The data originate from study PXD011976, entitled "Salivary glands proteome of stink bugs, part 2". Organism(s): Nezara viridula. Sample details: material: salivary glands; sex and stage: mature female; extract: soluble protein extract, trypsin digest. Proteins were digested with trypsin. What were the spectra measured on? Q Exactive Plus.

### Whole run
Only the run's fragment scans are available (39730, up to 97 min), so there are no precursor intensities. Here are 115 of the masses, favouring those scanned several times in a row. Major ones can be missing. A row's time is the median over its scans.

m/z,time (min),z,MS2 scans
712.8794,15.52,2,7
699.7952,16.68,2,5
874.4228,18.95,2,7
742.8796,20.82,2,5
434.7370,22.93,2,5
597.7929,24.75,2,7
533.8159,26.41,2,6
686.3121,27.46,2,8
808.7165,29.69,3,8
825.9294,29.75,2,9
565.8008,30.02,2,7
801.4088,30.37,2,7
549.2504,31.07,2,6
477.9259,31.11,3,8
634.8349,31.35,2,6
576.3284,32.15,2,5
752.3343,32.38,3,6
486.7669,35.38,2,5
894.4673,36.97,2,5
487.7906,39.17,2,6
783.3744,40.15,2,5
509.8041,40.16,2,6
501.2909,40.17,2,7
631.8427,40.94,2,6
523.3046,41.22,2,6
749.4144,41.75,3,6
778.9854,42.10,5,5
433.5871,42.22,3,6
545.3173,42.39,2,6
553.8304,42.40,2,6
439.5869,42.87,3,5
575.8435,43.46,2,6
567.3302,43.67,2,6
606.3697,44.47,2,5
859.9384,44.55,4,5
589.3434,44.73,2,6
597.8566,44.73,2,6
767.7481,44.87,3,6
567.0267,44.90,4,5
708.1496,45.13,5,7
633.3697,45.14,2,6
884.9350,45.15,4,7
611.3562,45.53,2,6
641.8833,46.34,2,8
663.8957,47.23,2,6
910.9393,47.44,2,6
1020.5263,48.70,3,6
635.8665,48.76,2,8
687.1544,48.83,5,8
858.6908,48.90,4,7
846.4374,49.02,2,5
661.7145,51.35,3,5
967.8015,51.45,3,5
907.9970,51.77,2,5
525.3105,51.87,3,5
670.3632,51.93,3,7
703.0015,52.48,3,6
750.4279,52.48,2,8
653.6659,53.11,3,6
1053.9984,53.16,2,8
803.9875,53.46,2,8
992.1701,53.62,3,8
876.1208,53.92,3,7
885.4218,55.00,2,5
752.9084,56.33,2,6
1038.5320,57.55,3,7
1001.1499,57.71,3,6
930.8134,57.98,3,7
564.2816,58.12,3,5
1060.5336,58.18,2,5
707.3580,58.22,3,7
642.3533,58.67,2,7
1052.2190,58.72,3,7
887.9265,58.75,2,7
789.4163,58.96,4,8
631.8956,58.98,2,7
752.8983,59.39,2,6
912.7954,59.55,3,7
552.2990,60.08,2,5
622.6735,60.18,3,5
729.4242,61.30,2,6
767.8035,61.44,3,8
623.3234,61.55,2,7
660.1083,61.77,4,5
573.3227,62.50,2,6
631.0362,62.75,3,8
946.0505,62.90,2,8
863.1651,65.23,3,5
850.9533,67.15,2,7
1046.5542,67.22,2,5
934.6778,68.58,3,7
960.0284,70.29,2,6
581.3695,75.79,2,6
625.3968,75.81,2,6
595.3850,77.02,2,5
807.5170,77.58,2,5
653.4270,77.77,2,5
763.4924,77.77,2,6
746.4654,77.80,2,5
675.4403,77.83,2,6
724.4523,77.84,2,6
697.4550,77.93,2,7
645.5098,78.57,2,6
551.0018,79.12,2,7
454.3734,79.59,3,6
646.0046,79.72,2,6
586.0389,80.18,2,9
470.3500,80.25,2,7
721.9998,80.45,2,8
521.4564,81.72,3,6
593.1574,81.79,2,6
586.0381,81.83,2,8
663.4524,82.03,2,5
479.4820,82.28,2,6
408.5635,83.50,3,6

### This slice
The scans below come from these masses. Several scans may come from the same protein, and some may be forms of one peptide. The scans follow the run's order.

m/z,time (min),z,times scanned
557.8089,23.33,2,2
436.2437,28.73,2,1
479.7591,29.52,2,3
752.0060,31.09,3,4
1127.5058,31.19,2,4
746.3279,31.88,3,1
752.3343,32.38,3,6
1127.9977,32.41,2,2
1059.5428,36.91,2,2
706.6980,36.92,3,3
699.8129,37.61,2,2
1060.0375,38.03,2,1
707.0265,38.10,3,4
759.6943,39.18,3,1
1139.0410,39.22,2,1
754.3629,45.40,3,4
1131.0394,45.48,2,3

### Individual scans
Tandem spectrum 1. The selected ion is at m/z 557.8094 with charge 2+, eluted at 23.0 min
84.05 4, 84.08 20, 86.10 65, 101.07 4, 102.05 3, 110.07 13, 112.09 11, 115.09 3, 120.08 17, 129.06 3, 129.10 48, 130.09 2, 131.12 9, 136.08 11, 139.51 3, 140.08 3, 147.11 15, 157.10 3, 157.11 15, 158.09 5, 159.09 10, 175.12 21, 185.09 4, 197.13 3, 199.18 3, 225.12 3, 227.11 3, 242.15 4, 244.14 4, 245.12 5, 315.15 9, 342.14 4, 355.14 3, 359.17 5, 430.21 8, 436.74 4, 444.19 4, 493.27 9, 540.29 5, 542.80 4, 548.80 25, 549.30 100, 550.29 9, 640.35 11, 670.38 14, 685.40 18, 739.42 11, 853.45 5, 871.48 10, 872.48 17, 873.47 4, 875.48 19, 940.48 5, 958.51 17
Peptide call: RSWPLVNSR (confident, 99%)
From: Peptidase S1 domain-containing protein (NEZAVI_LOCUS10082, A0A9P0HFB8)
Peak annotations: {"y1": 175.12, "y6": 685.40, "y7": 871.48, "y8": 958.51, "b2": 244.14, "b3": 430.21, "b5": 640.35, "b6": 739.42, "b7": 853.45, "b8": 940.48, "y1-H2O": 157.11, "y1-NH3": 158.09, "y2-NH3": 245.12, "y3-NH3": 359.17, "b2-NH3": 227.11, "precursor-H2O++": 548.80, "precursor-NH3++": 549.30, "Imm-L/I": 86.10, "Imm-R-NH3": 112.09, "Imm-W": 159.09}

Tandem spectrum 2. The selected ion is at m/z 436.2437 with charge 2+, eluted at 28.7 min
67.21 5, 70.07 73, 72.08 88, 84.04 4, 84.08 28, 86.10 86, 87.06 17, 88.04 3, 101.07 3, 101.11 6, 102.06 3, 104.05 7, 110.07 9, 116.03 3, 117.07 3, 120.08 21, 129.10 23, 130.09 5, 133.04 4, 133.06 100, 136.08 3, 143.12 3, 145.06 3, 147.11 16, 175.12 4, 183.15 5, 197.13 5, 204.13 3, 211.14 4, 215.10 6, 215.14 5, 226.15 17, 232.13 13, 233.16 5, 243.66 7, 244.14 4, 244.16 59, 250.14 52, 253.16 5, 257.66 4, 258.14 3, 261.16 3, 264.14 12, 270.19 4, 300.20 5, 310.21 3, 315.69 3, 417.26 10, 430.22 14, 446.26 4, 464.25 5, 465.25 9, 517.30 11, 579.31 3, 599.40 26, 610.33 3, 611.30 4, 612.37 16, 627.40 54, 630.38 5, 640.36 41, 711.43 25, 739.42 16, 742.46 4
Compared with scan 1, this peptide measures about 243.13 Da lighter. Recurring here: that scan's b2, b3, b5 and b6.
Peptide call: RSWPLVN (probable, 95%)
From: Peptidase S1 domain-containing protein (NEZAVI_LOCUS10082, A0A9P0HFB8)
Peak annotations: {"y1": 133.06, "y2": 232.13, "b2": 244.14, "b3": 430.22, "b4++": 264.14, "b5": 640.36, "b6": 739.42, "y1-NH3": 116.03, "y2-NH3": 215.10, "a6": 711.43, "int PL-CO": 183.15, "int PL": 211.14, "int PLV": 310.21, "Imm-P": 70.07, "Imm-V": 72.08, "Imm-L/I": 86.10, "Imm-N": 87.06}

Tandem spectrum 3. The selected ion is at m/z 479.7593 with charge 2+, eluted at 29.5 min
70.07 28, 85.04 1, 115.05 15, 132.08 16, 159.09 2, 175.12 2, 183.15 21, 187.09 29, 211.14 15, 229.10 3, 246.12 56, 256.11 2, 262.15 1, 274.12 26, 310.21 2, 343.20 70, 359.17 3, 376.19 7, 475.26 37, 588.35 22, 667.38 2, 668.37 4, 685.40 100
Relative to scan 1, this peptide measures about 156.10 Da lighter. Shared peaks include scan 1's y1 and y6. Shifted by that mass: scan 1's b3 to 274.12 (b2 here).
Peptide call: SWPLVNSR (confident, 99%)
From: Peptidase S1 domain-containing protein (NEZAVI_LOCUS10082, A0A9P0HFB8)
Peak annotations: {"y1": 175.12, "y2": 262.15, "y3": 376.19, "y4": 475.26, "y5": 588.35, "y6": 685.40, "y6++": 343.20, "b2": 274.12, "y3-NH3": 359.17, "y6-H2O": 667.38, "y6-NH3": 668.37, "b2-H2O": 256.11, "a2": 246.12, "int PL-CO": 183.15, "int PL": 211.14, "int PLV": 310.21, "Imm-P": 70.07, "Imm-W": 159.09}

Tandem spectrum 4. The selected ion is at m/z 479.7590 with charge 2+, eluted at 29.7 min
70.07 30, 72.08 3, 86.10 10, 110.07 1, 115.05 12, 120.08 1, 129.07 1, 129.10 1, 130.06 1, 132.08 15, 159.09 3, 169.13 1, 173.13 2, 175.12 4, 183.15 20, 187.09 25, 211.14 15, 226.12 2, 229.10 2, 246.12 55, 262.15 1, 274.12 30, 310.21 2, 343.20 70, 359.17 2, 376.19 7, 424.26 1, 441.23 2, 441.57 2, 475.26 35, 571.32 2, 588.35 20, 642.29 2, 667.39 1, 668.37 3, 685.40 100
The same precursor as scan 3 and at about the same time. Recurring here: scan 3's b2, y1, y2, y3, y4, y5, y6 and y6++.
Peptide call: SWPLVNSR (confident, 99%)
From: Peptidase S1 domain-containing protein (NEZAVI_LOCUS10082, A0A9P0HFB8)
Peak annotations: {"y1": 175.12, "y2": 262.15, "y3": 376.19, "y4": 475.26, "y5": 588.35, "y6": 685.40, "y6++": 343.20, "b2": 274.12, "y3-NH3": 359.17, "y5-NH3": 571.32, "y6-H2O": 667.39, "y6-NH3": 668.37, "a2": 246.12, "int PL-CO": 183.15, "int PL": 211.14, "int PLV": 310.21, "int PLVN": 424.26, "Imm-P": 70.07, "Imm-V": 72.08, "Imm-L/I": 86.10, "Imm-W": 159.09}

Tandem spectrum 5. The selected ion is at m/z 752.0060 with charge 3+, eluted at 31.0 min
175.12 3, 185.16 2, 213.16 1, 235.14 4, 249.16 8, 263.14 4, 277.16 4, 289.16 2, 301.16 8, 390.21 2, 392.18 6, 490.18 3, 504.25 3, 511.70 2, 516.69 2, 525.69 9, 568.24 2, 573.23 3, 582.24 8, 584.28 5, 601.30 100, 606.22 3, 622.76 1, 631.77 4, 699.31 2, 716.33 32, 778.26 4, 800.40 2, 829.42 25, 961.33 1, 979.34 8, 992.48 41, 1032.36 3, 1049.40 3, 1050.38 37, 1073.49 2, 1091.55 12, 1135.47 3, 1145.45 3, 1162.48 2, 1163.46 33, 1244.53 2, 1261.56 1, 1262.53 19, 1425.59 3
Peptide call: KDSC[Carbamidomethyl]NGDSGGALVYLDPDTNR (probable, 90%)
From: Peptidase S1 domain-containing protein (NEZAVI_LOCUS10082, A0A9P0HFB8)
Peak annotations: {"y1": 175.12, "y2": 289.16, "y3": 390.21, "b11": 1049.40, "b12": 1162.48, "b13": 1261.56, "y5-H2O": 584.28, "y6-H2O": 699.31, "b10-NH3": 961.33, "b11-NH3": 1032.36, "b11-NH3++": 516.69, "b12-NH3": 1145.45, "b12-NH3++": 573.23, "b13-NH3": 1244.53, "b13-NH3++": 622.76}

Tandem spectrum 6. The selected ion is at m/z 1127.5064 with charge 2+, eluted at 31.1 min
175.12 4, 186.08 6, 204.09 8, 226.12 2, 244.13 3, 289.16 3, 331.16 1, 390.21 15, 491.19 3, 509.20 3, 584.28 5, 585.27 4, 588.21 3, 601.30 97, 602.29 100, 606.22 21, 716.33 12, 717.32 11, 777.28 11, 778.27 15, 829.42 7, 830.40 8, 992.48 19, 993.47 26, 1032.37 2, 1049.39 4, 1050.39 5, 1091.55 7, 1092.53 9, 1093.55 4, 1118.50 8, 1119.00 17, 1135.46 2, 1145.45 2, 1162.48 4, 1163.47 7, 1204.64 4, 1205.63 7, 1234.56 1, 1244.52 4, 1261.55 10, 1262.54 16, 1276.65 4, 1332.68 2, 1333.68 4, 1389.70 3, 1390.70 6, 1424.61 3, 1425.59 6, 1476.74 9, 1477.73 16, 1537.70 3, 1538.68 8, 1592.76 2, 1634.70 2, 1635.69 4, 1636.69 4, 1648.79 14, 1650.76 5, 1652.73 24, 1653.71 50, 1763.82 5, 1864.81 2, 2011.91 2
Same neutral mass as scan 5, at another charge and at about the same time. Recurring here: scan 5's b11, b12, b13, y1, y2 and y3.
Peptide call: KDSC[Carbamidomethyl]NGDSGGALVYLDPDTNR (confident, 99%)
From: Peptidase S1 domain-containing protein (NEZAVI_LOCUS10082, A0A9P0HFB8)
Peak annotations: {"y1": 175.12, "y2": 289.16, "y3": 390.21, "y5": 602.29, "y6": 717.32, "y7": 830.40, "y8": 993.47, "y9": 1092.53, "y10": 1205.63, "y11": 1276.65, "y12": 1333.68, "y13": 1390.70, "y14": 1477.73, "y15": 1592.76, "y17": 1763.82, "b2": 244.13, "b3": 331.16, "b4": 491.19, "b7": 777.28, "b11": 1049.39, "b12": 1162.48, "b13": 1261.55, "b14": 1424.61, "b15": 1537.70, "b16": 1652.73, "b18": 1864.81, "y5-H2O": 584.28, "y5-NH3": 585.27, "b2-H2O": 226.12, "b5-NH3": 588.21, "b11-NH3": 1032.37, "b12-NH3": 1145.45, "b13-NH3": 1244.52, "b16-H2O": 1634.70, "b16-NH3": 1635.69, "precursor-H2O++": 1118.50, "precursor-NH3++": 1119.00, "b13 13C": 1262.54, "b16-NH3 13C": 1636.69}

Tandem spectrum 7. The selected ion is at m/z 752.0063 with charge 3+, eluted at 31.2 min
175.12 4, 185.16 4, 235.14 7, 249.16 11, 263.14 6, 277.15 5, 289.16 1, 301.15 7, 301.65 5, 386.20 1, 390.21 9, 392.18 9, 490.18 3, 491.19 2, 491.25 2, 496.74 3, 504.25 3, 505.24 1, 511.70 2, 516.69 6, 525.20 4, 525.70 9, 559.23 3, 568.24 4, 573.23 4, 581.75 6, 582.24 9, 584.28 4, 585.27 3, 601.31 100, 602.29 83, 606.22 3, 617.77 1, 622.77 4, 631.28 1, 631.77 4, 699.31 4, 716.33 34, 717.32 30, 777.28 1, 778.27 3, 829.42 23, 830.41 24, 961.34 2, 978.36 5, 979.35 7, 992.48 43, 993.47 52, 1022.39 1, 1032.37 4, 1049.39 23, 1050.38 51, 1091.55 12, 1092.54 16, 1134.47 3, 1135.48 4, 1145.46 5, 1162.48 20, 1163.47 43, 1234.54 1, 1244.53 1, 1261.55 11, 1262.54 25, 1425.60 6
The same precursor as scan 5 and at about the same time. The peaks in common include that scan's b11, b12, b13, y1, y2 and y3.
Peptide call: KDSC[Carbamidomethyl]NGDSGGALVYLDPDTNR (confident, 99%)
From: Peptidase S1 domain-containing protein (NEZAVI_LOCUS10082, A0A9P0HFB8)
Peak annotations: {"y1": 175.12, "y2": 289.16, "y3": 390.21, "y4": 505.24, "y5": 602.29, "y5++": 301.65, "y6": 717.32, "y7": 830.41, "y8": 993.47, "y9": 1092.54, "b4": 491.19, "b7": 777.28, "b10": 978.36, "b11": 1049.39, "b11++": 525.20, "b12": 1162.48, "b12++": 581.75, "b13": 1261.55, "b13++": 631.28, "y5-H2O": 584.28, "y5-NH3": 585.27, "y6-H2O": 699.31, "b10-NH3": 961.34, "b11-NH3": 1032.37, "b11-NH3++": 516.69, "b12-NH3": 1145.46, "b12-NH3++": 573.23, "b13-NH3": 1244.53, "b13-NH3++": 622.77, "int VY-CO": 235.14, "int YL-CO": 249.16, "int VY": 263.14, "int YL": 277.15, "int YLD": 392.18, "int VYLD": 491.25}

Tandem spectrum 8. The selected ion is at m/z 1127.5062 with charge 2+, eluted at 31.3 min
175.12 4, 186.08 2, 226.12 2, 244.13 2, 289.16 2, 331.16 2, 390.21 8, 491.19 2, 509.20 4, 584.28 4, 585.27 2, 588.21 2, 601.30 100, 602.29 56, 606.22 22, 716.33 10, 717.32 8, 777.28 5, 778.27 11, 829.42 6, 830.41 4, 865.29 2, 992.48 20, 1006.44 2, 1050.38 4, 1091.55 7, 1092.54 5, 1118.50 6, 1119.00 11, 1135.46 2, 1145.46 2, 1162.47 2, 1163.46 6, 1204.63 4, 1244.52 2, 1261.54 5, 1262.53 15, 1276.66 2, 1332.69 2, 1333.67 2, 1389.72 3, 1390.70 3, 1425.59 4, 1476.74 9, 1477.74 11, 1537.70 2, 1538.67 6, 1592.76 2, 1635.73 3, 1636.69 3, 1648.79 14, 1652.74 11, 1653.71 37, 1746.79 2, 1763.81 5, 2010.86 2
The same precursor as scan 6 and at about the same time. Recurring here: scan 6's y7, y9, y11, y12, y13, y14, y15 and y17.
Peptide call: KDSC[Carbamidomethyl]NGDSGGALVYLDPDTNR (confident, 99%)
From: Peptidase S1 domain-containing protein (NEZAVI_LOCUS10082, A0A9P0HFB8)
Peak annotations: {"y1": 175.12, "y2": 289.16, "y3": 390.21, "y5": 602.29, "y6": 717.32, "y7": 830.41, "y9": 1092.54, "y11": 1276.66, "y12": 1333.67, "y13": 1390.70, "y14": 1477.74, "y15": 1592.76, "y17": 1763.81, "y19": 2010.86, "b2": 244.13, "b3": 331.16, "b4": 491.19, "b7": 777.28, "b12": 1162.47, "b13": 1261.54, "b15": 1537.70, "b16": 1652.74, "y5-H2O": 584.28, "y5-NH3": 585.27, "y17-NH3": 1746.79, "b2-H2O": 226.12, "b5-NH3": 588.21, "b12-NH3": 1145.46, "b13-NH3": 1244.52, "b16-NH3": 1635.73, "precursor-H2O++": 1118.50, "precursor-NH3++": 1119.00}

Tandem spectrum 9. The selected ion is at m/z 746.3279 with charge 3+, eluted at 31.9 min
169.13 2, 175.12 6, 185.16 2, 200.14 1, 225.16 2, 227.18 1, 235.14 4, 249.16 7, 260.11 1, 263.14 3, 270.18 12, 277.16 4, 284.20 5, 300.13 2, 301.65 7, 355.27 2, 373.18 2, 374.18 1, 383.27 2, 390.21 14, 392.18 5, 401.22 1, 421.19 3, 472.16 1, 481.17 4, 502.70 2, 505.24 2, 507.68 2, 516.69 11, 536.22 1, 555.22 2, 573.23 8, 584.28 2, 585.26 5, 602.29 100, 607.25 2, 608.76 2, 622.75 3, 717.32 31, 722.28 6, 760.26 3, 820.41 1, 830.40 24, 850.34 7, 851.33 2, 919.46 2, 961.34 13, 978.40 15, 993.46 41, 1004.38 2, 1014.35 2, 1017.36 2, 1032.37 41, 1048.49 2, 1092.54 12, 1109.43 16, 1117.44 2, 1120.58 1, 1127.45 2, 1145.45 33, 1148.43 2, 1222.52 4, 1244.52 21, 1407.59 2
Relative to scan 5, the neutral mass is about 17.03 Da lighter. Shared peaks include that scan's y1 and y3. Moved by the same mass: scan 5's b11 to 1032.37, b12 to 1145.45, b13 to 1244.52.
Peptide call: KDSC[Carbamidomethyl]N[Ammonia-loss]GDSGGALVYLDPDTNR (likely, 65%)
From: Peptidase S1 domain-containing protein (NEZAVI_LOCUS10082, A0A9P0HFB8), if the peptide is right
Peak annotations: {"y1": 175.12, "y3": 390.21, "y4": 505.24, "y5": 602.29, "y5++": 301.65, "y6": 717.32, "y7": 830.40, "y8": 993.46, "y9": 1092.54, "b7": 760.26, "b10": 961.34, "b10++": 481.17, "b11": 1032.37, "b11++": 516.69, "b12": 1145.45, "b12++": 573.23, "b13": 1244.52, "b14": 1407.59, "y3-NH3": 373.18, "y5-H2O": 584.28, "y5-NH3": 585.26, "b10-H2O++": 472.16, "b11-H2O": 1014.35, "b11-H2O++": 507.68, "b12-H2O": 1127.45, "a11": 1004.38, "int VY-CO": 235.14, "int YL-CO": 249.16, "int VY": 263.14, "int YL": 277.16, "int ALV": 284.20, "int YLD": 392.18}

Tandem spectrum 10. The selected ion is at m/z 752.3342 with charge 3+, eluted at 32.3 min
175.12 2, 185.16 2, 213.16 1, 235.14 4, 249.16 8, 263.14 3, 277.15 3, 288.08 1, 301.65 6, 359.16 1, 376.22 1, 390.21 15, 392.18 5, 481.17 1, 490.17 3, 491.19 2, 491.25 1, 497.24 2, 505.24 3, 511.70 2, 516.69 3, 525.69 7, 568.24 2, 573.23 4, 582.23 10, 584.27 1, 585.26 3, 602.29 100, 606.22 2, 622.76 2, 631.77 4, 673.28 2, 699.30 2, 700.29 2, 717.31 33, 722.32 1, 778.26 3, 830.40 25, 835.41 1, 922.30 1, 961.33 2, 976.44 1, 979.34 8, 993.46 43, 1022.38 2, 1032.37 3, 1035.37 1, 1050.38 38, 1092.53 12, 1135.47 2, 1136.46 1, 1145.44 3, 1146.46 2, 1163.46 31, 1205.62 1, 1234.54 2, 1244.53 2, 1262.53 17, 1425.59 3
Against scan 6, this peptide measures about 0.98 Da heavier. Recurring here: scan 6's y1, y3, y5, y6, y7, y8, y9 and y10. Moved by the same mass: that scan's b7 to 778.26, b11 to 1050.38, b12 to 1163.46, b13 to 1262.53, b14 to 1425.59.
Peptide call: KDSC[Carbamidomethyl]N[Deamidated]GDSGGALVYLDPDTNR (confident, 98%)
From: Peptidase S1 domain-containing protein (NEZAVI_LOCUS10082, A0A9P0HFB8)
Peak annotations: {"y1": 175.12, "y3": 390.21, "y4": 505.24, "y5": 602.29, "y5++": 301.65, "y6": 717.31, "y6++": 359.16, "y7": 830.40, "y8": 993.46, "y8++": 497.24, "y9": 1092.53, "y10": 1205.62, "b4": 491.19, "b5": 606.22, "b7": 778.26, "b10": 979.34, "b10++": 490.17, "b11": 1050.38, "b11++": 525.69, "b12": 1163.46, "b12++": 582.23, "b13": 1262.53, "b13++": 631.77, "b14": 1425.59, "y5-H2O": 584.27, "y5-NH3": 585.26, "y6-H2O": 699.30, "y6-NH3": 700.29, "y8-NH3": 976.44, "b10-H2O": 961.33, "b10-H2O++": 481.17, "b11-H2O": 1032.37, "b11-H2O++": 516.69, "b12-H2O++": 573.23, "b13-H2O": 1244.53, "b13-H2O++": 622.76, "a11": 1022.38, "a12": 1135.47, "int LV-CO": 185.16, "int LV": 213.16, "int VY-CO": 235.14, "int YL-CO": 249.16, "int VY": 263.14, "int YL": 277.15, "int N[Deamidated]GD": 288.08, "int LVY": 376.22, "int YLD": 392.18, "int VYLD": 491.25}

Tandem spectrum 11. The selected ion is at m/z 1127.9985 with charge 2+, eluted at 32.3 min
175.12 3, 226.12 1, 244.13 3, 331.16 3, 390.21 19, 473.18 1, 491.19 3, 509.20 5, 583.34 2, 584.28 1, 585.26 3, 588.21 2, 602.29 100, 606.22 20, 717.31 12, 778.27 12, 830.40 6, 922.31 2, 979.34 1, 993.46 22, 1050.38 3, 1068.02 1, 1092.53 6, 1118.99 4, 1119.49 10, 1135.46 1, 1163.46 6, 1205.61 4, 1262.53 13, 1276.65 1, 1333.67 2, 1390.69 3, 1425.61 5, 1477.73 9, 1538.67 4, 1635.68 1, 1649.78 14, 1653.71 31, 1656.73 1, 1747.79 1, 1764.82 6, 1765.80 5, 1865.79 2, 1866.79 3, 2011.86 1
Same neutral mass as scan 10, in a different charge state and at about the same time. Recurring here: that scan's y1, y3, y5, y6, y7, y8, y9 and y10.
Peptide call: KDSC[Carbamidomethyl]N[Deamidated]GDSGGALVYLDPDTNR (confident, 99%)
From: Peptidase S1 domain-containing protein (NEZAVI_LOCUS10082, A0A9P0HFB8)
Peak annotations: {"y1": 175.12, "y3": 390.21, "y5": 602.29, "y6": 717.31, "y7": 830.40, "y8": 993.46, "y9": 1092.53, "y10": 1205.61, "y11": 1276.65, "y12": 1333.67, "y13": 1390.69, "y14": 1477.73, "y16": 1649.78, "y19": 2011.86, "b2": 244.13, "b3": 331.16, "b4": 491.19, "b5": 606.22, "b7": 778.27, "b9": 922.31, "b10": 979.34, "b11": 1050.38, "b12": 1163.46, "b13": 1262.53, "b14": 1425.61, "b15": 1538.67, "b16": 1653.71, "b18": 1865.79, "y5-H2O": 584.28, "y5-NH3": 585.26, "y17-NH3": 1747.79, "b2-H2O": 226.12, "b4-H2O": 473.18, "b5-H2O": 588.21, "b16-H2O": 1635.68, "a12": 1135.46, "precursor-H2O++": 1118.99, "precursor-NH3++": 1119.49, "b18 13C": 1866.79}

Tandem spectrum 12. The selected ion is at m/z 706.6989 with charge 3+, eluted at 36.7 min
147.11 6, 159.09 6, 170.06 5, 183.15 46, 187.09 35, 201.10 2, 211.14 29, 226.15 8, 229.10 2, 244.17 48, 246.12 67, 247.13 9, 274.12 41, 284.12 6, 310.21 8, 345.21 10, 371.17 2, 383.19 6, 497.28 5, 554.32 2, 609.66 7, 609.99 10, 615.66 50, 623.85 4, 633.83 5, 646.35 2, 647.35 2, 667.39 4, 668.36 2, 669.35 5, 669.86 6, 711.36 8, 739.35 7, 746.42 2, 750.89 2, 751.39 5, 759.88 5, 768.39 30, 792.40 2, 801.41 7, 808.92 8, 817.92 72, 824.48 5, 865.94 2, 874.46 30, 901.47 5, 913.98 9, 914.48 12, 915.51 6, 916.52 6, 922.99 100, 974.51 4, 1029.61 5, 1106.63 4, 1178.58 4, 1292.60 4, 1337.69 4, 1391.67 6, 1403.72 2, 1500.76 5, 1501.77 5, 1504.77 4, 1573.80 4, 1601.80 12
Peptide call: SWPLVNSRPTQIC[Carbamidomethyl]AYTPK (confident, 98%)
From: Peptidase S1 domain-containing protein (NEZAVI_LOCUS10082, A0A9P0HFB8)
Peak annotations: {"y1": 147.11, "y2": 244.17, "y3": 345.21, "y6": 739.35, "y10": 1178.58, "y12++": 711.36, "y13++": 768.39, "y14++": 817.92, "y15++": 874.46, "y16++": 922.99, "y16+++": 615.66, "b2": 274.12, "b3": 371.17, "b11++": 633.83, "y2-H2O": 226.15, "y12-H2O": 1403.72, "y14-H2O++": 808.92, "y15-NH3++": 865.94, "y16-H2O++": 913.98, "y16-NH3++": 914.48, "a2": 246.12, "int PL-CO": 183.15, "int PL": 211.14, "int PLV": 310.21, "int PLVNSR": 667.39, "Imm-W": 159.09}

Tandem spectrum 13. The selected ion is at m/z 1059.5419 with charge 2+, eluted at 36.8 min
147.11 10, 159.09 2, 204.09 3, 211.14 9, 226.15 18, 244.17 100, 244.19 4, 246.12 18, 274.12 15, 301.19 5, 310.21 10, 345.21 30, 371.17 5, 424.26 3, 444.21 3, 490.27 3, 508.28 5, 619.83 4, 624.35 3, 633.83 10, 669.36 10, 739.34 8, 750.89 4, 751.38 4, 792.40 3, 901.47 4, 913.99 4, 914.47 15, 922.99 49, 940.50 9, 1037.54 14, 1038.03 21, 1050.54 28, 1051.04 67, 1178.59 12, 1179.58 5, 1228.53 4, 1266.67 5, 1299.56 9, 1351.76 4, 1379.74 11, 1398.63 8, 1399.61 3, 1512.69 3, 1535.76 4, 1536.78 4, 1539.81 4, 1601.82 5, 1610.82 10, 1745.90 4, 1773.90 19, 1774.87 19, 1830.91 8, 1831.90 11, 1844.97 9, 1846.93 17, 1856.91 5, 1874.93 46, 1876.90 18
Same neutral mass as scan 12, in a different charge state and at about the same time. The peaks in common include that scan's b3, b11++, y1, y2, y3, y6, y10 and y16++.
Peptide call: SWPLVNSRPTQIC[Carbamidomethyl]AYTPK (confident, 99%)
From: Peptidase S1 domain-containing protein (NEZAVI_LOCUS10082, A0A9P0HFB8)
Peak annotations: {"y1": 147.11, "y2": 244.17, "y3": 345.21, "y4": 508.28, "y6": 739.34, "y10": 1178.59, "y13": 1535.76, "y16": 1844.97, "y16++": 922.99, "b2": 274.12, "b3": 371.17, "b8": 940.50, "b9": 1037.54, "b11": 1266.67, "b11++": 633.83, "b12": 1379.74, "b14": 1610.82, "b15": 1773.90, "b16": 1874.93, "y2-H2O": 226.15, "y4-H2O": 490.27, "y16-H2O++": 913.99, "y16-NH3++": 914.47, "b16-H2O": 1856.91, "a2": 246.12, "a16": 1846.93, "precursor-H2O++": 1050.54, "precursor-NH3++": 1051.04, "int PL": 211.14, "int PLV": 310.21, "int PLVN": 424.26, "Imm-W": 159.09}

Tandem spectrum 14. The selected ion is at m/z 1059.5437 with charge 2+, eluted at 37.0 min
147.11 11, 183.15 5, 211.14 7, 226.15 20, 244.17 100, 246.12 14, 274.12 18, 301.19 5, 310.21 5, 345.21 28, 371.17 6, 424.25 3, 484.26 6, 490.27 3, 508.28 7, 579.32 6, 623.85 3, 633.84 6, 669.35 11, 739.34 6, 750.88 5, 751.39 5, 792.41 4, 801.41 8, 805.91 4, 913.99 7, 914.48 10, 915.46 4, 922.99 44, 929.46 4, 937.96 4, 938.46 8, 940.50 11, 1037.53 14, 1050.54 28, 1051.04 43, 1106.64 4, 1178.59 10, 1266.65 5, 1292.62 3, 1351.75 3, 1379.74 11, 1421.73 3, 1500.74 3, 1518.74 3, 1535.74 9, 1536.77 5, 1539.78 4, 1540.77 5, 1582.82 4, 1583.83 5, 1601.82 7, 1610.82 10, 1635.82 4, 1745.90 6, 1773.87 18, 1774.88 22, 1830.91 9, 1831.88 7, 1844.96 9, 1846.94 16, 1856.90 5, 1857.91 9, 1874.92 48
The same neutral mass as scan 12, in a different charge state and at about the same time. The peaks in common include that scan's b3, b11++, y1, y2, y3, y6, y10 and y16++.
Peptide call: SWPLVNSRPTQIC[Carbamidomethyl]AYTPK (confident, 99%)
From: Peptidase S1 domain-containing protein (NEZAVI_LOCUS10082, A0A9P0HFB8)
Peak annotations: {"y1": 147.11, "y2": 244.17, "y3": 345.21, "y4": 508.28, "y5": 579.32, "y6": 739.34, "y10": 1178.59, "y12": 1421.73, "y13": 1535.74, "y16": 1844.96, "y16++": 922.99, "b2": 274.12, "b3": 371.17, "b4": 484.26, "b8": 940.50, "b9": 1037.53, "b11": 1266.65, "b11++": 633.84, "b12": 1379.74, "b13": 1539.78, "b14": 1610.82, "b14++": 805.91, "b15": 1773.87, "b16": 1874.92, "b16++": 937.96, "y2-H2O": 226.15, "y4-H2O": 490.27, "y13-NH3": 1518.74, "y16-H2O++": 913.99, "y16-NH3++": 914.48, "b16-H2O": 1856.90, "b16-NH3": 1857.91, "b16-NH3++": 929.46, "a2": 246.12, "a12": 1351.75, "a14": 1582.82, "a16": 1846.94, "precursor-H2O++": 1050.54, "precursor-NH3++": 1051.04, "int PL-CO": 183.15, "int PL": 211.14, "int PLV": 310.21, "int PLVN": 424.25, "b16++ 13C": 938.46, "b13 13C": 1540.77, "a14 13C": 1583.83, "b15 13C": 1774.88}

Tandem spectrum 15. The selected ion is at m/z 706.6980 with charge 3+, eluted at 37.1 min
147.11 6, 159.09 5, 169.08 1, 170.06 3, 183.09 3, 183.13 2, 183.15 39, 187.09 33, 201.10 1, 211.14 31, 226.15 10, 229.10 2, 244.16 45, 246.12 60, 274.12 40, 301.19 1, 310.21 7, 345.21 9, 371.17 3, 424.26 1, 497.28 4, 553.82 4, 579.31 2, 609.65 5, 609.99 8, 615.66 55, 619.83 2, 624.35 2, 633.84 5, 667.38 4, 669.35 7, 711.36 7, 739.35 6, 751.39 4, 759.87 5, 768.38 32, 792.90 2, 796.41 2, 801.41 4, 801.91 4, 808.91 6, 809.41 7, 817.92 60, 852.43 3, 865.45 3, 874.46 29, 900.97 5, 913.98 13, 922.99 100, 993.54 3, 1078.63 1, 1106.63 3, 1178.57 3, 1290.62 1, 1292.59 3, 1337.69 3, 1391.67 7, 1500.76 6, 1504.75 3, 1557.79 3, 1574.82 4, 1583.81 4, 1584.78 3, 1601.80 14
Same neutral mass as scan 14, in a different charge state and at about the same time. Shared peaks include that scan's b11++, y1, y2, y3, y5, y6, y10 and y16++.
Peptide call: SWPLVNSRPTQIC[Carbamidomethyl]AYTPK (confident, 98%)
From: Peptidase S1 domain-containing protein (NEZAVI_LOCUS10082, A0A9P0HFB8)
Peak annotations: {"y1": 147.11, "y2": 244.16, "y3": 345.21, "y5": 579.31, "y6": 739.35, "y7": 852.43, "y10": 1178.57, "y12++": 711.36, "y13++": 768.38, "y14++": 817.92, "y15++": 874.46, "y16++": 922.99, "y16+++": 615.66, "b2": 274.12, "b3": 371.17, "b11++": 633.84, "y2-H2O": 226.15, "y13-NH3++": 759.87, "y14-H2O++": 808.91, "y14-NH3++": 809.41, "y15-H2O++": 865.45, "y16-H2O++": 913.98, "a2": 246.12, "int PL-CO": 183.15, "int PL": 211.14, "int PLV": 310.21, "int PLVN": 424.26, "int PLVNSR": 667.38, "Imm-W": 159.09}

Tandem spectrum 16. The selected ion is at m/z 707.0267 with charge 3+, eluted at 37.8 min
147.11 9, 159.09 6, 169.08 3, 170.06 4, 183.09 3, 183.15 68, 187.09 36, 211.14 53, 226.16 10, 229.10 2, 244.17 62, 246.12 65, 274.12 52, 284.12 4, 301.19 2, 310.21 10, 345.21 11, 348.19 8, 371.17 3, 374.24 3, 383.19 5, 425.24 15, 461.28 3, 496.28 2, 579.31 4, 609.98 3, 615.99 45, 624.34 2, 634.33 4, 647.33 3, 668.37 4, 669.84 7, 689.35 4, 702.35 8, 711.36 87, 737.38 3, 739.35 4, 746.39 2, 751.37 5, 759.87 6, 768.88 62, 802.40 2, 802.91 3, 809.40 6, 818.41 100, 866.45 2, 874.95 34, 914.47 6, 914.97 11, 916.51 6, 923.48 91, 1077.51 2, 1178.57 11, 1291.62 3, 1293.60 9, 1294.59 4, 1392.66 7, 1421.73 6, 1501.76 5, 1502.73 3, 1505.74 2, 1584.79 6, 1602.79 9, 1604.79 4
Relative to scan 12, this peptide measures about 0.98 Da heavier. Shared peaks include scan 12's b2, b3, y1, y2, y3, y6 and y12++. Moved by the same mass, divided by the ion's charge: that scan's b11++ to 634.33, y13++ to 768.88, y14++ to 818.41, y15++ to 874.95, y16++ to 923.48.
Peptide call: SWPLVN[Deamidated]SRPTQIC[Carbamidomethyl]AYTPK (confident, 99%)
From: Peptidase S1 domain-containing protein (NEZAVI_LOCUS10082, A0A9P0HFB8)
Peak annotations: {"y1": 147.11, "y2": 244.17, "y3": 345.21, "y5": 579.31, "y6": 739.35, "y12": 1421.73, "y12++": 711.36, "y13++": 768.88, "y14++": 818.41, "y15++": 874.95, "y16++": 923.48, "y16+++": 615.99, "b2": 274.12, "b3": 371.17, "b11++": 634.33, "y2-H2O": 226.16, "y12-H2O++": 702.35, "y13-H2O++": 759.87, "y14-H2O++": 809.40, "y16-H2O++": 914.47, "y16-NH3++": 914.97, "a2": 246.12, "int PL-CO": 183.15, "int PL": 211.14, "int PLV": 310.21, "int PLVN[Deamidated]": 425.24, "int PLVN[Deamidated]SR": 668.37, "Imm-W": 159.09}

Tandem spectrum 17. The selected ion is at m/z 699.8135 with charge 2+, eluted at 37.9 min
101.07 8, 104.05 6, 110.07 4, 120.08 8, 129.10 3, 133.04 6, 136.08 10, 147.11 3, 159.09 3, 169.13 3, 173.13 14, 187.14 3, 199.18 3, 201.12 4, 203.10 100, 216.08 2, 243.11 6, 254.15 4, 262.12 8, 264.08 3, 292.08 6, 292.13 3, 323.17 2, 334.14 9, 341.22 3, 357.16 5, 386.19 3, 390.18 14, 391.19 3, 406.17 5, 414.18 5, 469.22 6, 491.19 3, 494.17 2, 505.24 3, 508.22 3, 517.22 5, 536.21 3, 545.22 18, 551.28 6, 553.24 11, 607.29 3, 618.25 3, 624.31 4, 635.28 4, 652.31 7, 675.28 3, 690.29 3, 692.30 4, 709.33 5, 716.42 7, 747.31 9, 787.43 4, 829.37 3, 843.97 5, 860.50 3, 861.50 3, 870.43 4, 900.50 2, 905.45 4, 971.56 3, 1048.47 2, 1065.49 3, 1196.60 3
Peptide call: FNQYVGPVC[Carbamidomethyl]MPS (confident, 99%)
From: Peptidase S1 domain-containing protein (NEZAVI_LOCUS10082, A0A9P0HFB8)
Peak annotations: {"y2": 203.10, "y3": 334.14, "y4": 494.17, "y6": 690.29, "y7": 747.31, "b2": 262.12, "b3": 390.18, "b4": 553.24, "b5": 652.31, "b6": 709.33, "b8": 905.45, "b9": 1065.49, "b4-NH3": 536.21, "b5-NH3": 635.28, "b6-NH3": 692.30, "a5": 624.31, "int NQ": 243.11, "int VGP": 254.15, "int C[Carbamidomethyl]M-CO": 264.08, "int C[Carbamidomethyl]M": 292.08, "int QY": 292.13, "int PVC[Carbamidomethyl]": 357.16, "int QYV": 391.19, "int NQY": 406.17, "int GPVC[Carbamidomethyl]": 414.18, "int NQYV": 505.24, "Imm-Q": 101.07, "Imm-M": 104.05, "Imm-F": 120.08, "Imm-C(cam)": 133.04, "Imm-Y": 136.08}

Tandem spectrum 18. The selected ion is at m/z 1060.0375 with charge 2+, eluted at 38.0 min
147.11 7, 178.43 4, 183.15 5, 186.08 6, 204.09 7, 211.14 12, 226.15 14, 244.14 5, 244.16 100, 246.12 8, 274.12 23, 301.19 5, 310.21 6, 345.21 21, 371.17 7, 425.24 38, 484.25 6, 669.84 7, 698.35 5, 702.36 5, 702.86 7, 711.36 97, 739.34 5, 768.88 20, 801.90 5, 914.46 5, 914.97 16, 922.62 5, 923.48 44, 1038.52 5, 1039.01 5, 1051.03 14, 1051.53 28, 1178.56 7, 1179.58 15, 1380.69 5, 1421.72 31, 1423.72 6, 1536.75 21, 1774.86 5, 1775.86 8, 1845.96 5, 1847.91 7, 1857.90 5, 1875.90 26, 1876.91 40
Same neutral mass as scan 16, at another charge and at about the same time. Shared peaks include that scan's y1, y2, y3, y6, y12, y12++, y13++ and y16++.
Peptide call: SWPLVN[Deamidated]SRPTQIC[Carbamidomethyl]AYTPK (confident, 99%)
From: Peptidase S1 domain-containing protein (NEZAVI_LOCUS10082, A0A9P0HFB8)
Peak annotations: {"y1": 147.11, "y2": 244.16, "y3": 345.21, "y6": 739.34, "y12": 1421.72, "y12++": 711.36, "y13": 1536.75, "y13++": 768.88, "y16": 1845.96, "y16++": 923.48, "b2": 274.12, "b3": 371.17, "b4": 484.25, "b6": 698.35, "b9": 1038.52, "b15": 1774.86, "b16": 1875.90, "y2-H2O": 226.15, "y12-H2O++": 702.36, "y16-NH3++": 914.97, "b16-H2O": 1857.90, "a2": 246.12, "a16": 1847.91, "precursor-H2O++": 1051.03, "precursor-NH3++": 1051.53, "int PL-CO": 183.15, "int PL": 211.14, "int SR": 244.14, "int PLV": 310.21, "int PLVN[Deamidated]": 425.24, "y12-H2O++ 13C": 702.86, "b15 13C": 1775.86, "b16 13C": 1876.91}

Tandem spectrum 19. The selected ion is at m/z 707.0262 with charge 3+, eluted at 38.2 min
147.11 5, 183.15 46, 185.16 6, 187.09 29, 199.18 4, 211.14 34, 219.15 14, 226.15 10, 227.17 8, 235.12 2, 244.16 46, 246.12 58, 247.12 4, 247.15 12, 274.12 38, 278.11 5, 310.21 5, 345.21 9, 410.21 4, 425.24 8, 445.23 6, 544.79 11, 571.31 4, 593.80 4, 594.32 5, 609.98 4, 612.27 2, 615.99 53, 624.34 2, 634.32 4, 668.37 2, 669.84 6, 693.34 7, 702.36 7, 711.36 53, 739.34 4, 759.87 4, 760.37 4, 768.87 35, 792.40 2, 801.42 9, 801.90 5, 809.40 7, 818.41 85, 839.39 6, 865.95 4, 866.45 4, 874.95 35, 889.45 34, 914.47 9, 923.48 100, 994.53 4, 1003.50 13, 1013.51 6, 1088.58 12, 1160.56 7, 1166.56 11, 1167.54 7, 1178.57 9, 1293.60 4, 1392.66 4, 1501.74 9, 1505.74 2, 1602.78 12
Same precursor as scan 16 and at about the same time. Shared peaks include scan 16's y3, y6, y12++, y13++, y14++, y15++, y16++ and y16+++.
Peptide call: SWPLVN[Deamidated]SRPTQIC[Carbamidomethyl]AYTPK (confident, 99%)
From: Peptidase S1 domain-containing protein (NEZAVI_LOCUS10082, A0A9P0HFB8)
Peak annotations: {"y1": 147.11, "y2": 244.16, "y3": 345.21, "y6": 739.34, "y12++": 711.36, "y13++": 768.87, "y14++": 818.41, "y15++": 874.95, "y16++": 923.48, "y16+++": 615.99, "b2": 274.12, "b11++": 634.32, "y2-H2O": 226.15, "y10-H2O": 1160.56, "y12-H2O++": 702.36, "y13-H2O++": 759.87, "y13-NH3++": 760.37, "y14-H2O++": 809.40, "y15-H2O++": 865.95, "y15-NH3++": 866.45, "y16-H2O++": 914.47, "a2": 246.12, "int PL-CO": 183.15, "int PL": 211.14, "int PLV": 310.21, "int PLVN[Deamidated]": 425.24, "int PLVN[Deamidated]SR": 668.37}

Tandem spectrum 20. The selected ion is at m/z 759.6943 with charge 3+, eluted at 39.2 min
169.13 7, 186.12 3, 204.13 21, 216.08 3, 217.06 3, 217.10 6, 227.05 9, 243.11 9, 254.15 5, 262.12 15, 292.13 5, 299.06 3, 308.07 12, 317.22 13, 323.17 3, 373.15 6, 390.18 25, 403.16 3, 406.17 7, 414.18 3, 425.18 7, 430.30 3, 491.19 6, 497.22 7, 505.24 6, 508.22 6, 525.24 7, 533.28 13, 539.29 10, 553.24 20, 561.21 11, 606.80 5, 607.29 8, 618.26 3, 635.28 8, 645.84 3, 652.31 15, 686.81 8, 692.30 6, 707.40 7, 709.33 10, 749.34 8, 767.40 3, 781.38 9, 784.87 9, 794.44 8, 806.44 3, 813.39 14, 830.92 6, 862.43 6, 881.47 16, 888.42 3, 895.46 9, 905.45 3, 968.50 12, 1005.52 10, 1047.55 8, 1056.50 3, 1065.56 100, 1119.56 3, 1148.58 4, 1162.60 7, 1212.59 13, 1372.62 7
Against scan 17, the neutral mass is about 878.45 Da heavier. Shared peaks include that scan's b2, b3, b4, b5, b6 and b8. Moved by the same mass: scan 17's y3 to 1212.59 (y11 here), y4 to 1372.62 (y12 here).
Peptide call: FNQYVGPVC[Carbamidomethyl]M[Oxidation]PSSSYNLLGK (confident, 99%)
From: Peptidase S1 domain-containing protein (NEZAVI_LOCUS10082, A0A9P0HFB8)
Peak annotations: {"y2": 204.13, "y3": 317.22, "y4": 430.30, "y6": 707.40, "y7": 794.44, "y8": 881.47, "y9": 968.50, "y10": 1065.56, "y10++": 533.28, "y11": 1212.59, "y11++": 606.80, "y12": 1372.62, "y12++": 686.81, "y14++": 784.87, "y15++": 813.39, "b2": 262.12, "b3": 390.18, "b4": 553.24, "b5": 652.31, "b6": 709.33, "b8": 905.45, "y2-H2O": 186.12, "y10-H2O": 1047.55, "y15-CH4SO++": 781.38, "y19-H2O++": 1056.50, "b3-NH3": 373.15, "b5-NH3": 635.28, "b6-NH3": 692.30, "b8-NH3": 888.42, "a4": 525.24, "int NQ": 243.11, "int VGP": 254.15, "int QY": 292.13, "int C[Carbamidomethyl]M[Oxidation]": 308.07, "int NQY": 406.17, "int GPVC[Carbamidomethyl]": 414.18, "int NQYV": 505.24}

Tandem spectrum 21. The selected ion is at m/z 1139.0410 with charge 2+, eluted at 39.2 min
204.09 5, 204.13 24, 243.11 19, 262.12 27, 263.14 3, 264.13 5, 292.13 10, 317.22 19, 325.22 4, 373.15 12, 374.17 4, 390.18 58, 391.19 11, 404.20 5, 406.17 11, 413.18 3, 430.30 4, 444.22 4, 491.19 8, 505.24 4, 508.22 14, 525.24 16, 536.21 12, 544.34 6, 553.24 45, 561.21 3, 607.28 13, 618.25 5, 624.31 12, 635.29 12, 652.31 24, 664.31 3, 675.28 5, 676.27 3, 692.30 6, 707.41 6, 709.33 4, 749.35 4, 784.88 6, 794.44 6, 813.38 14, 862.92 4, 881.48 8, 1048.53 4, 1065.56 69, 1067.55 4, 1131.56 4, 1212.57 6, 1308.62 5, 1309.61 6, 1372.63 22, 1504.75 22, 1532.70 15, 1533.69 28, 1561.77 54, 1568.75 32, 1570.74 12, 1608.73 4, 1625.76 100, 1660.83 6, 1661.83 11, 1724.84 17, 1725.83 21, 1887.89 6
The same neutral mass as scan 20, in a different charge state and at about the same time. Shared peaks include scan 20's y6, y7, y8, y10, y11, y12, y14++ and y15++.
Peptide call: FNQYVGPVC[Carbamidomethyl]M[Oxidation]PSSSYNLLGK (confident, 99%)
From: Peptidase S1 domain-containing protein (NEZAVI_LOCUS10082, A0A9P0HFB8)
Peak annotations: {"y2": 204.13, "y3": 317.22, "y4": 430.30, "y5": 544.34, "y6": 707.41, "y7": 794.44, "y8": 881.48, "y10": 1065.56, "y11": 1212.57, "y12": 1372.63, "y14": 1568.75, "y14++": 784.88, "y15": 1625.76, "y15++": 813.38, "y16": 1724.84, "y16++": 862.92, "y17": 1887.89, "b2": 262.12, "b3": 390.18, "b4": 553.24, "b5": 652.31, "b6": 709.33, "y10-NH3": 1048.53, "y12-CH4SO": 1308.62, "y14-CH4SO": 1504.75, "y15-CH4SO": 1561.77, "y15-NH3": 1608.73, "y16-CH4SO": 1660.83, "b3-NH3": 373.15, "b4-NH3": 536.21, "b5-NH3": 635.29, "b6-NH3": 692.30, "a4": 525.24, "a5": 624.31, "int NQ": 243.11, "int YV": 263.14, "int QY-CO": 264.13, "int QY": 292.13, "int NQY": 406.17, "int NQYV": 505.24, "y16-CH4SO 13C": 1661.83, "y16 13C": 1725.83}

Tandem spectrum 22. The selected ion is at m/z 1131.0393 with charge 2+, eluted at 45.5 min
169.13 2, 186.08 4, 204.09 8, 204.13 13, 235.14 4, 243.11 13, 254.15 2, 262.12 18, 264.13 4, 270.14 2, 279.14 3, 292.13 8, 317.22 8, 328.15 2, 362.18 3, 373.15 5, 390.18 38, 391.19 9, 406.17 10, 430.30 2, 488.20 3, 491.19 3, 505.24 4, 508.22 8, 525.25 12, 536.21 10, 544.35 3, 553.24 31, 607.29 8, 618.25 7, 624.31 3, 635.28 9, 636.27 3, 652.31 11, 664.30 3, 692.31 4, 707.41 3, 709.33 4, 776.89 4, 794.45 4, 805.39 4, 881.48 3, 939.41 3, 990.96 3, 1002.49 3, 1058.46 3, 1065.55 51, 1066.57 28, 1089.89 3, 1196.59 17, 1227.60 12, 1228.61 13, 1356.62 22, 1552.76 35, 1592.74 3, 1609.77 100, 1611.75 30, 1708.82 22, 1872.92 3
Against scan 20, this peptide measures about 16.00 Da lighter. Shared peaks include scan 20's b6, y2, y3, y4, y6, y7, y8 and y10. Moved by the same mass, divided by the ion's charge: that scan's y11 to 1196.59, y12 to 1356.62, y14++ to 776.89, y15++ to 805.39.
Peptide call: FNQYVGPVC[Carbamidomethyl]MPSSSYNLLGK (confident, 99%)
From: Peptidase S1 domain-containing protein (NEZAVI_LOCUS10082, A0A9P0HFB8)
Peak annotations: {"y2": 204.13, "y3": 317.22, "y4": 430.30, "y5": 544.35, "y6": 707.41, "y7": 794.45, "y8": 881.48, "y10": 1065.55, "y11": 1196.59, "y12": 1356.62, "y14": 1552.76, "y14++": 776.89, "y15": 1609.77, "y15++": 805.39, "y16": 1708.82, "b2": 262.12, "b3": 390.18, "b4": 553.24, "b5": 652.31, "b6": 709.33, "y15-NH3": 1592.74, "b3-NH3": 373.15, "b4-NH3": 536.21, "b5-NH3": 635.28, "b6-NH3": 692.31, "a3": 362.18, "a4": 525.25, "int NQ": 243.11, "int VGP": 254.15, "int QY-CO": 264.13, "int QY": 292.13, "int NQY": 406.17, "int PVC[Carbamidomethyl]M": 488.20, "int NQYV": 505.24}

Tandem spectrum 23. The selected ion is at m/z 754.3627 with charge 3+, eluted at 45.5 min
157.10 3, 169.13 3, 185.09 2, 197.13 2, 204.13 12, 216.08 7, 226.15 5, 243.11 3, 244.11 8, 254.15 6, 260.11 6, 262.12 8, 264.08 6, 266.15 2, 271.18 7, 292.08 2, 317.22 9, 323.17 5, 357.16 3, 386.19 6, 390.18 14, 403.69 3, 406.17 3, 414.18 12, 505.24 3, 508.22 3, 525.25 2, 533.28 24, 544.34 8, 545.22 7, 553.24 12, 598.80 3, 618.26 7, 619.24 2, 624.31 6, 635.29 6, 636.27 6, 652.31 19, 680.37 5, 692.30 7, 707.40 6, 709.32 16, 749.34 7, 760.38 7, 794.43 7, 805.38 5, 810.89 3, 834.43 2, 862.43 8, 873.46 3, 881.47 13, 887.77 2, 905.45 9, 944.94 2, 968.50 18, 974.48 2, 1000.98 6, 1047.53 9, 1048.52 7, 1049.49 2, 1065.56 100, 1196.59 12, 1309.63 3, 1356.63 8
Same neutral mass as scan 22, in a different charge state and at about the same time. The peaks in common include that scan's y5, y6, y7, y8, y10, y11, y12 and y15++.
Peptide call: FNQYVGPVC[Carbamidomethyl]MPSSSYNLLGK (confident, 99%)
From: Peptidase S1 domain-containing protein (NEZAVI_LOCUS10082, A0A9P0HFB8)
Peak annotations: {"y2": 204.13, "y3": 317.22, "y5": 544.34, "y6": 707.40, "y7": 794.43, "y8": 881.47, "y9": 968.50, "y10": 1065.56, "y10++": 533.28, "y11": 1196.59, "y11++": 598.80, "y12": 1356.63, "y15++": 805.38, "b2": 262.12, "b3": 390.18, "b4": 553.24, "b5": 652.31, "b6": 709.32, "b8": 905.45, "y10-NH3": 1048.52, "b2-H2O": 244.11, "b5-NH3": 635.29, "b6-NH3": 692.30, "a5": 624.31, "int VG": 157.10, "int PV-CO": 169.13, "int PS": 185.09, "int PV": 197.13, "int NQ": 243.11, "int VGP": 254.15, "int VC[Carbamidomethyl]": 260.11, "int C[Carbamidomethyl]M-CO": 264.08, "int C[Carbamidomethyl]M": 292.08, "int PVC[Carbamidomethyl]": 357.16, "int NQY": 406.17, "int GPVC[Carbamidomethyl]": 414.18, "int NQYV": 505.24}

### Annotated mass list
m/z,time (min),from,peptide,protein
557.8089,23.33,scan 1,RSWPLVNSR,Peptidase S1 domain-containing protein (A0A9P0HFB8)
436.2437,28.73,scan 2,RSWPLVN,Peptidase S1 domain-containing protein (A0A9P0HFB8)
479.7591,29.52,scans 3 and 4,SWPLVNSR,Peptidase S1 domain-containing protein (A0A9P0HFB8)
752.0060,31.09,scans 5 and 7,KDSC[Carbamidomethyl]NGDSGGALVYLDPDTNR,Peptidase S1 domain-containing protein (A0A9P0HFB8)
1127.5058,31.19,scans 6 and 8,KDSC[Carbamidomethyl]NGDSGGALVYLDPDTNR,Peptidase S1 domain-containing protein (A0A9P0HFB8)
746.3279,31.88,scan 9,KDSC[Carbamidomethyl]N[Ammonia-loss]GDSGGALVYLDPDTNR (uncertain),"Peptidase S1 domain-containing protein (A0A9P0HFB8), if the peptide is right"
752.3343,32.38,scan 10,KDSC[Carbamidomethyl]N[Deamidated]GDSGGALVYLDPDTNR,Peptidase S1 domain-containing protein (A0A9P0HFB8)
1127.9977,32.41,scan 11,KDSC[Carbamidomethyl]N[Deamidated]GDSGGALVYLDPDTNR,Peptidase S1 domain-containing protein (A0A9P0HFB8)
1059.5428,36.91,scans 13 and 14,SWPLVNSRPTQIC[Carbamidomethyl]AYTPK,Peptidase S1 domain-containing protein (A0A9P0HFB8)
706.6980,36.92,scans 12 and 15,SWPLVNSRPTQIC[Carbamidomethyl]AYTPK,Peptidase S1 domain-containing protein (A0A9P0HFB8)
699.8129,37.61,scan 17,FNQYVGPVC[Carbamidomethyl]MPS,Peptidase S1 domain-containing protein (A0A9P0HFB8)
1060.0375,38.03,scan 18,SWPLVN[Deamidated]SRPTQIC[Carbamidomethyl]AYTPK,Peptidase S1 domain-containing protein (A0A9P0HFB8)
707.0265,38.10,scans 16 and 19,SWPLVN[Deamidated]SRPTQIC[Carbamidomethyl]AYTPK,Peptidase S1 domain-containing protein (A0A9P0HFB8)
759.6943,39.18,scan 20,FNQYVGPVC[Carbamidomethyl]M[Oxidation]PSSSYNLLGK,Peptidase S1 domain-containing protein (A0A9P0HFB8)
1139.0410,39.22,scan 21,FNQYVGPVC[Carbamidomethyl]M[Oxidation]PSSSYNLLGK,Peptidase S1 domain-containing protein (A0A9P0HFB8)
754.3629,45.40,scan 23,FNQYVGPVC[Carbamidomethyl]MPSSSYNLLGK,Peptidase S1 domain-containing protein (A0A9P0HFB8)
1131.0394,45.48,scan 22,FNQYVGPVC[Carbamidomethyl]MPSSSYNLLGK,Peptidase S1 domain-containing protein (A0A9P0HFB8)

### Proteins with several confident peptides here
- Scans 1, 2, 3, 4, 5, 6, 7, 8, 10, 11, 12, 13, 14, 15, 16, 17, 18, 19, 20, 21, 22 and 23: 7 peptides of Peptidase S1 domain-containing protein (NEZAVI_LOCUS10082, A0A9P0HFB8). These scans cover residues 418-437 and 471-510 of its 560 residues. Scan 9 may belong here too.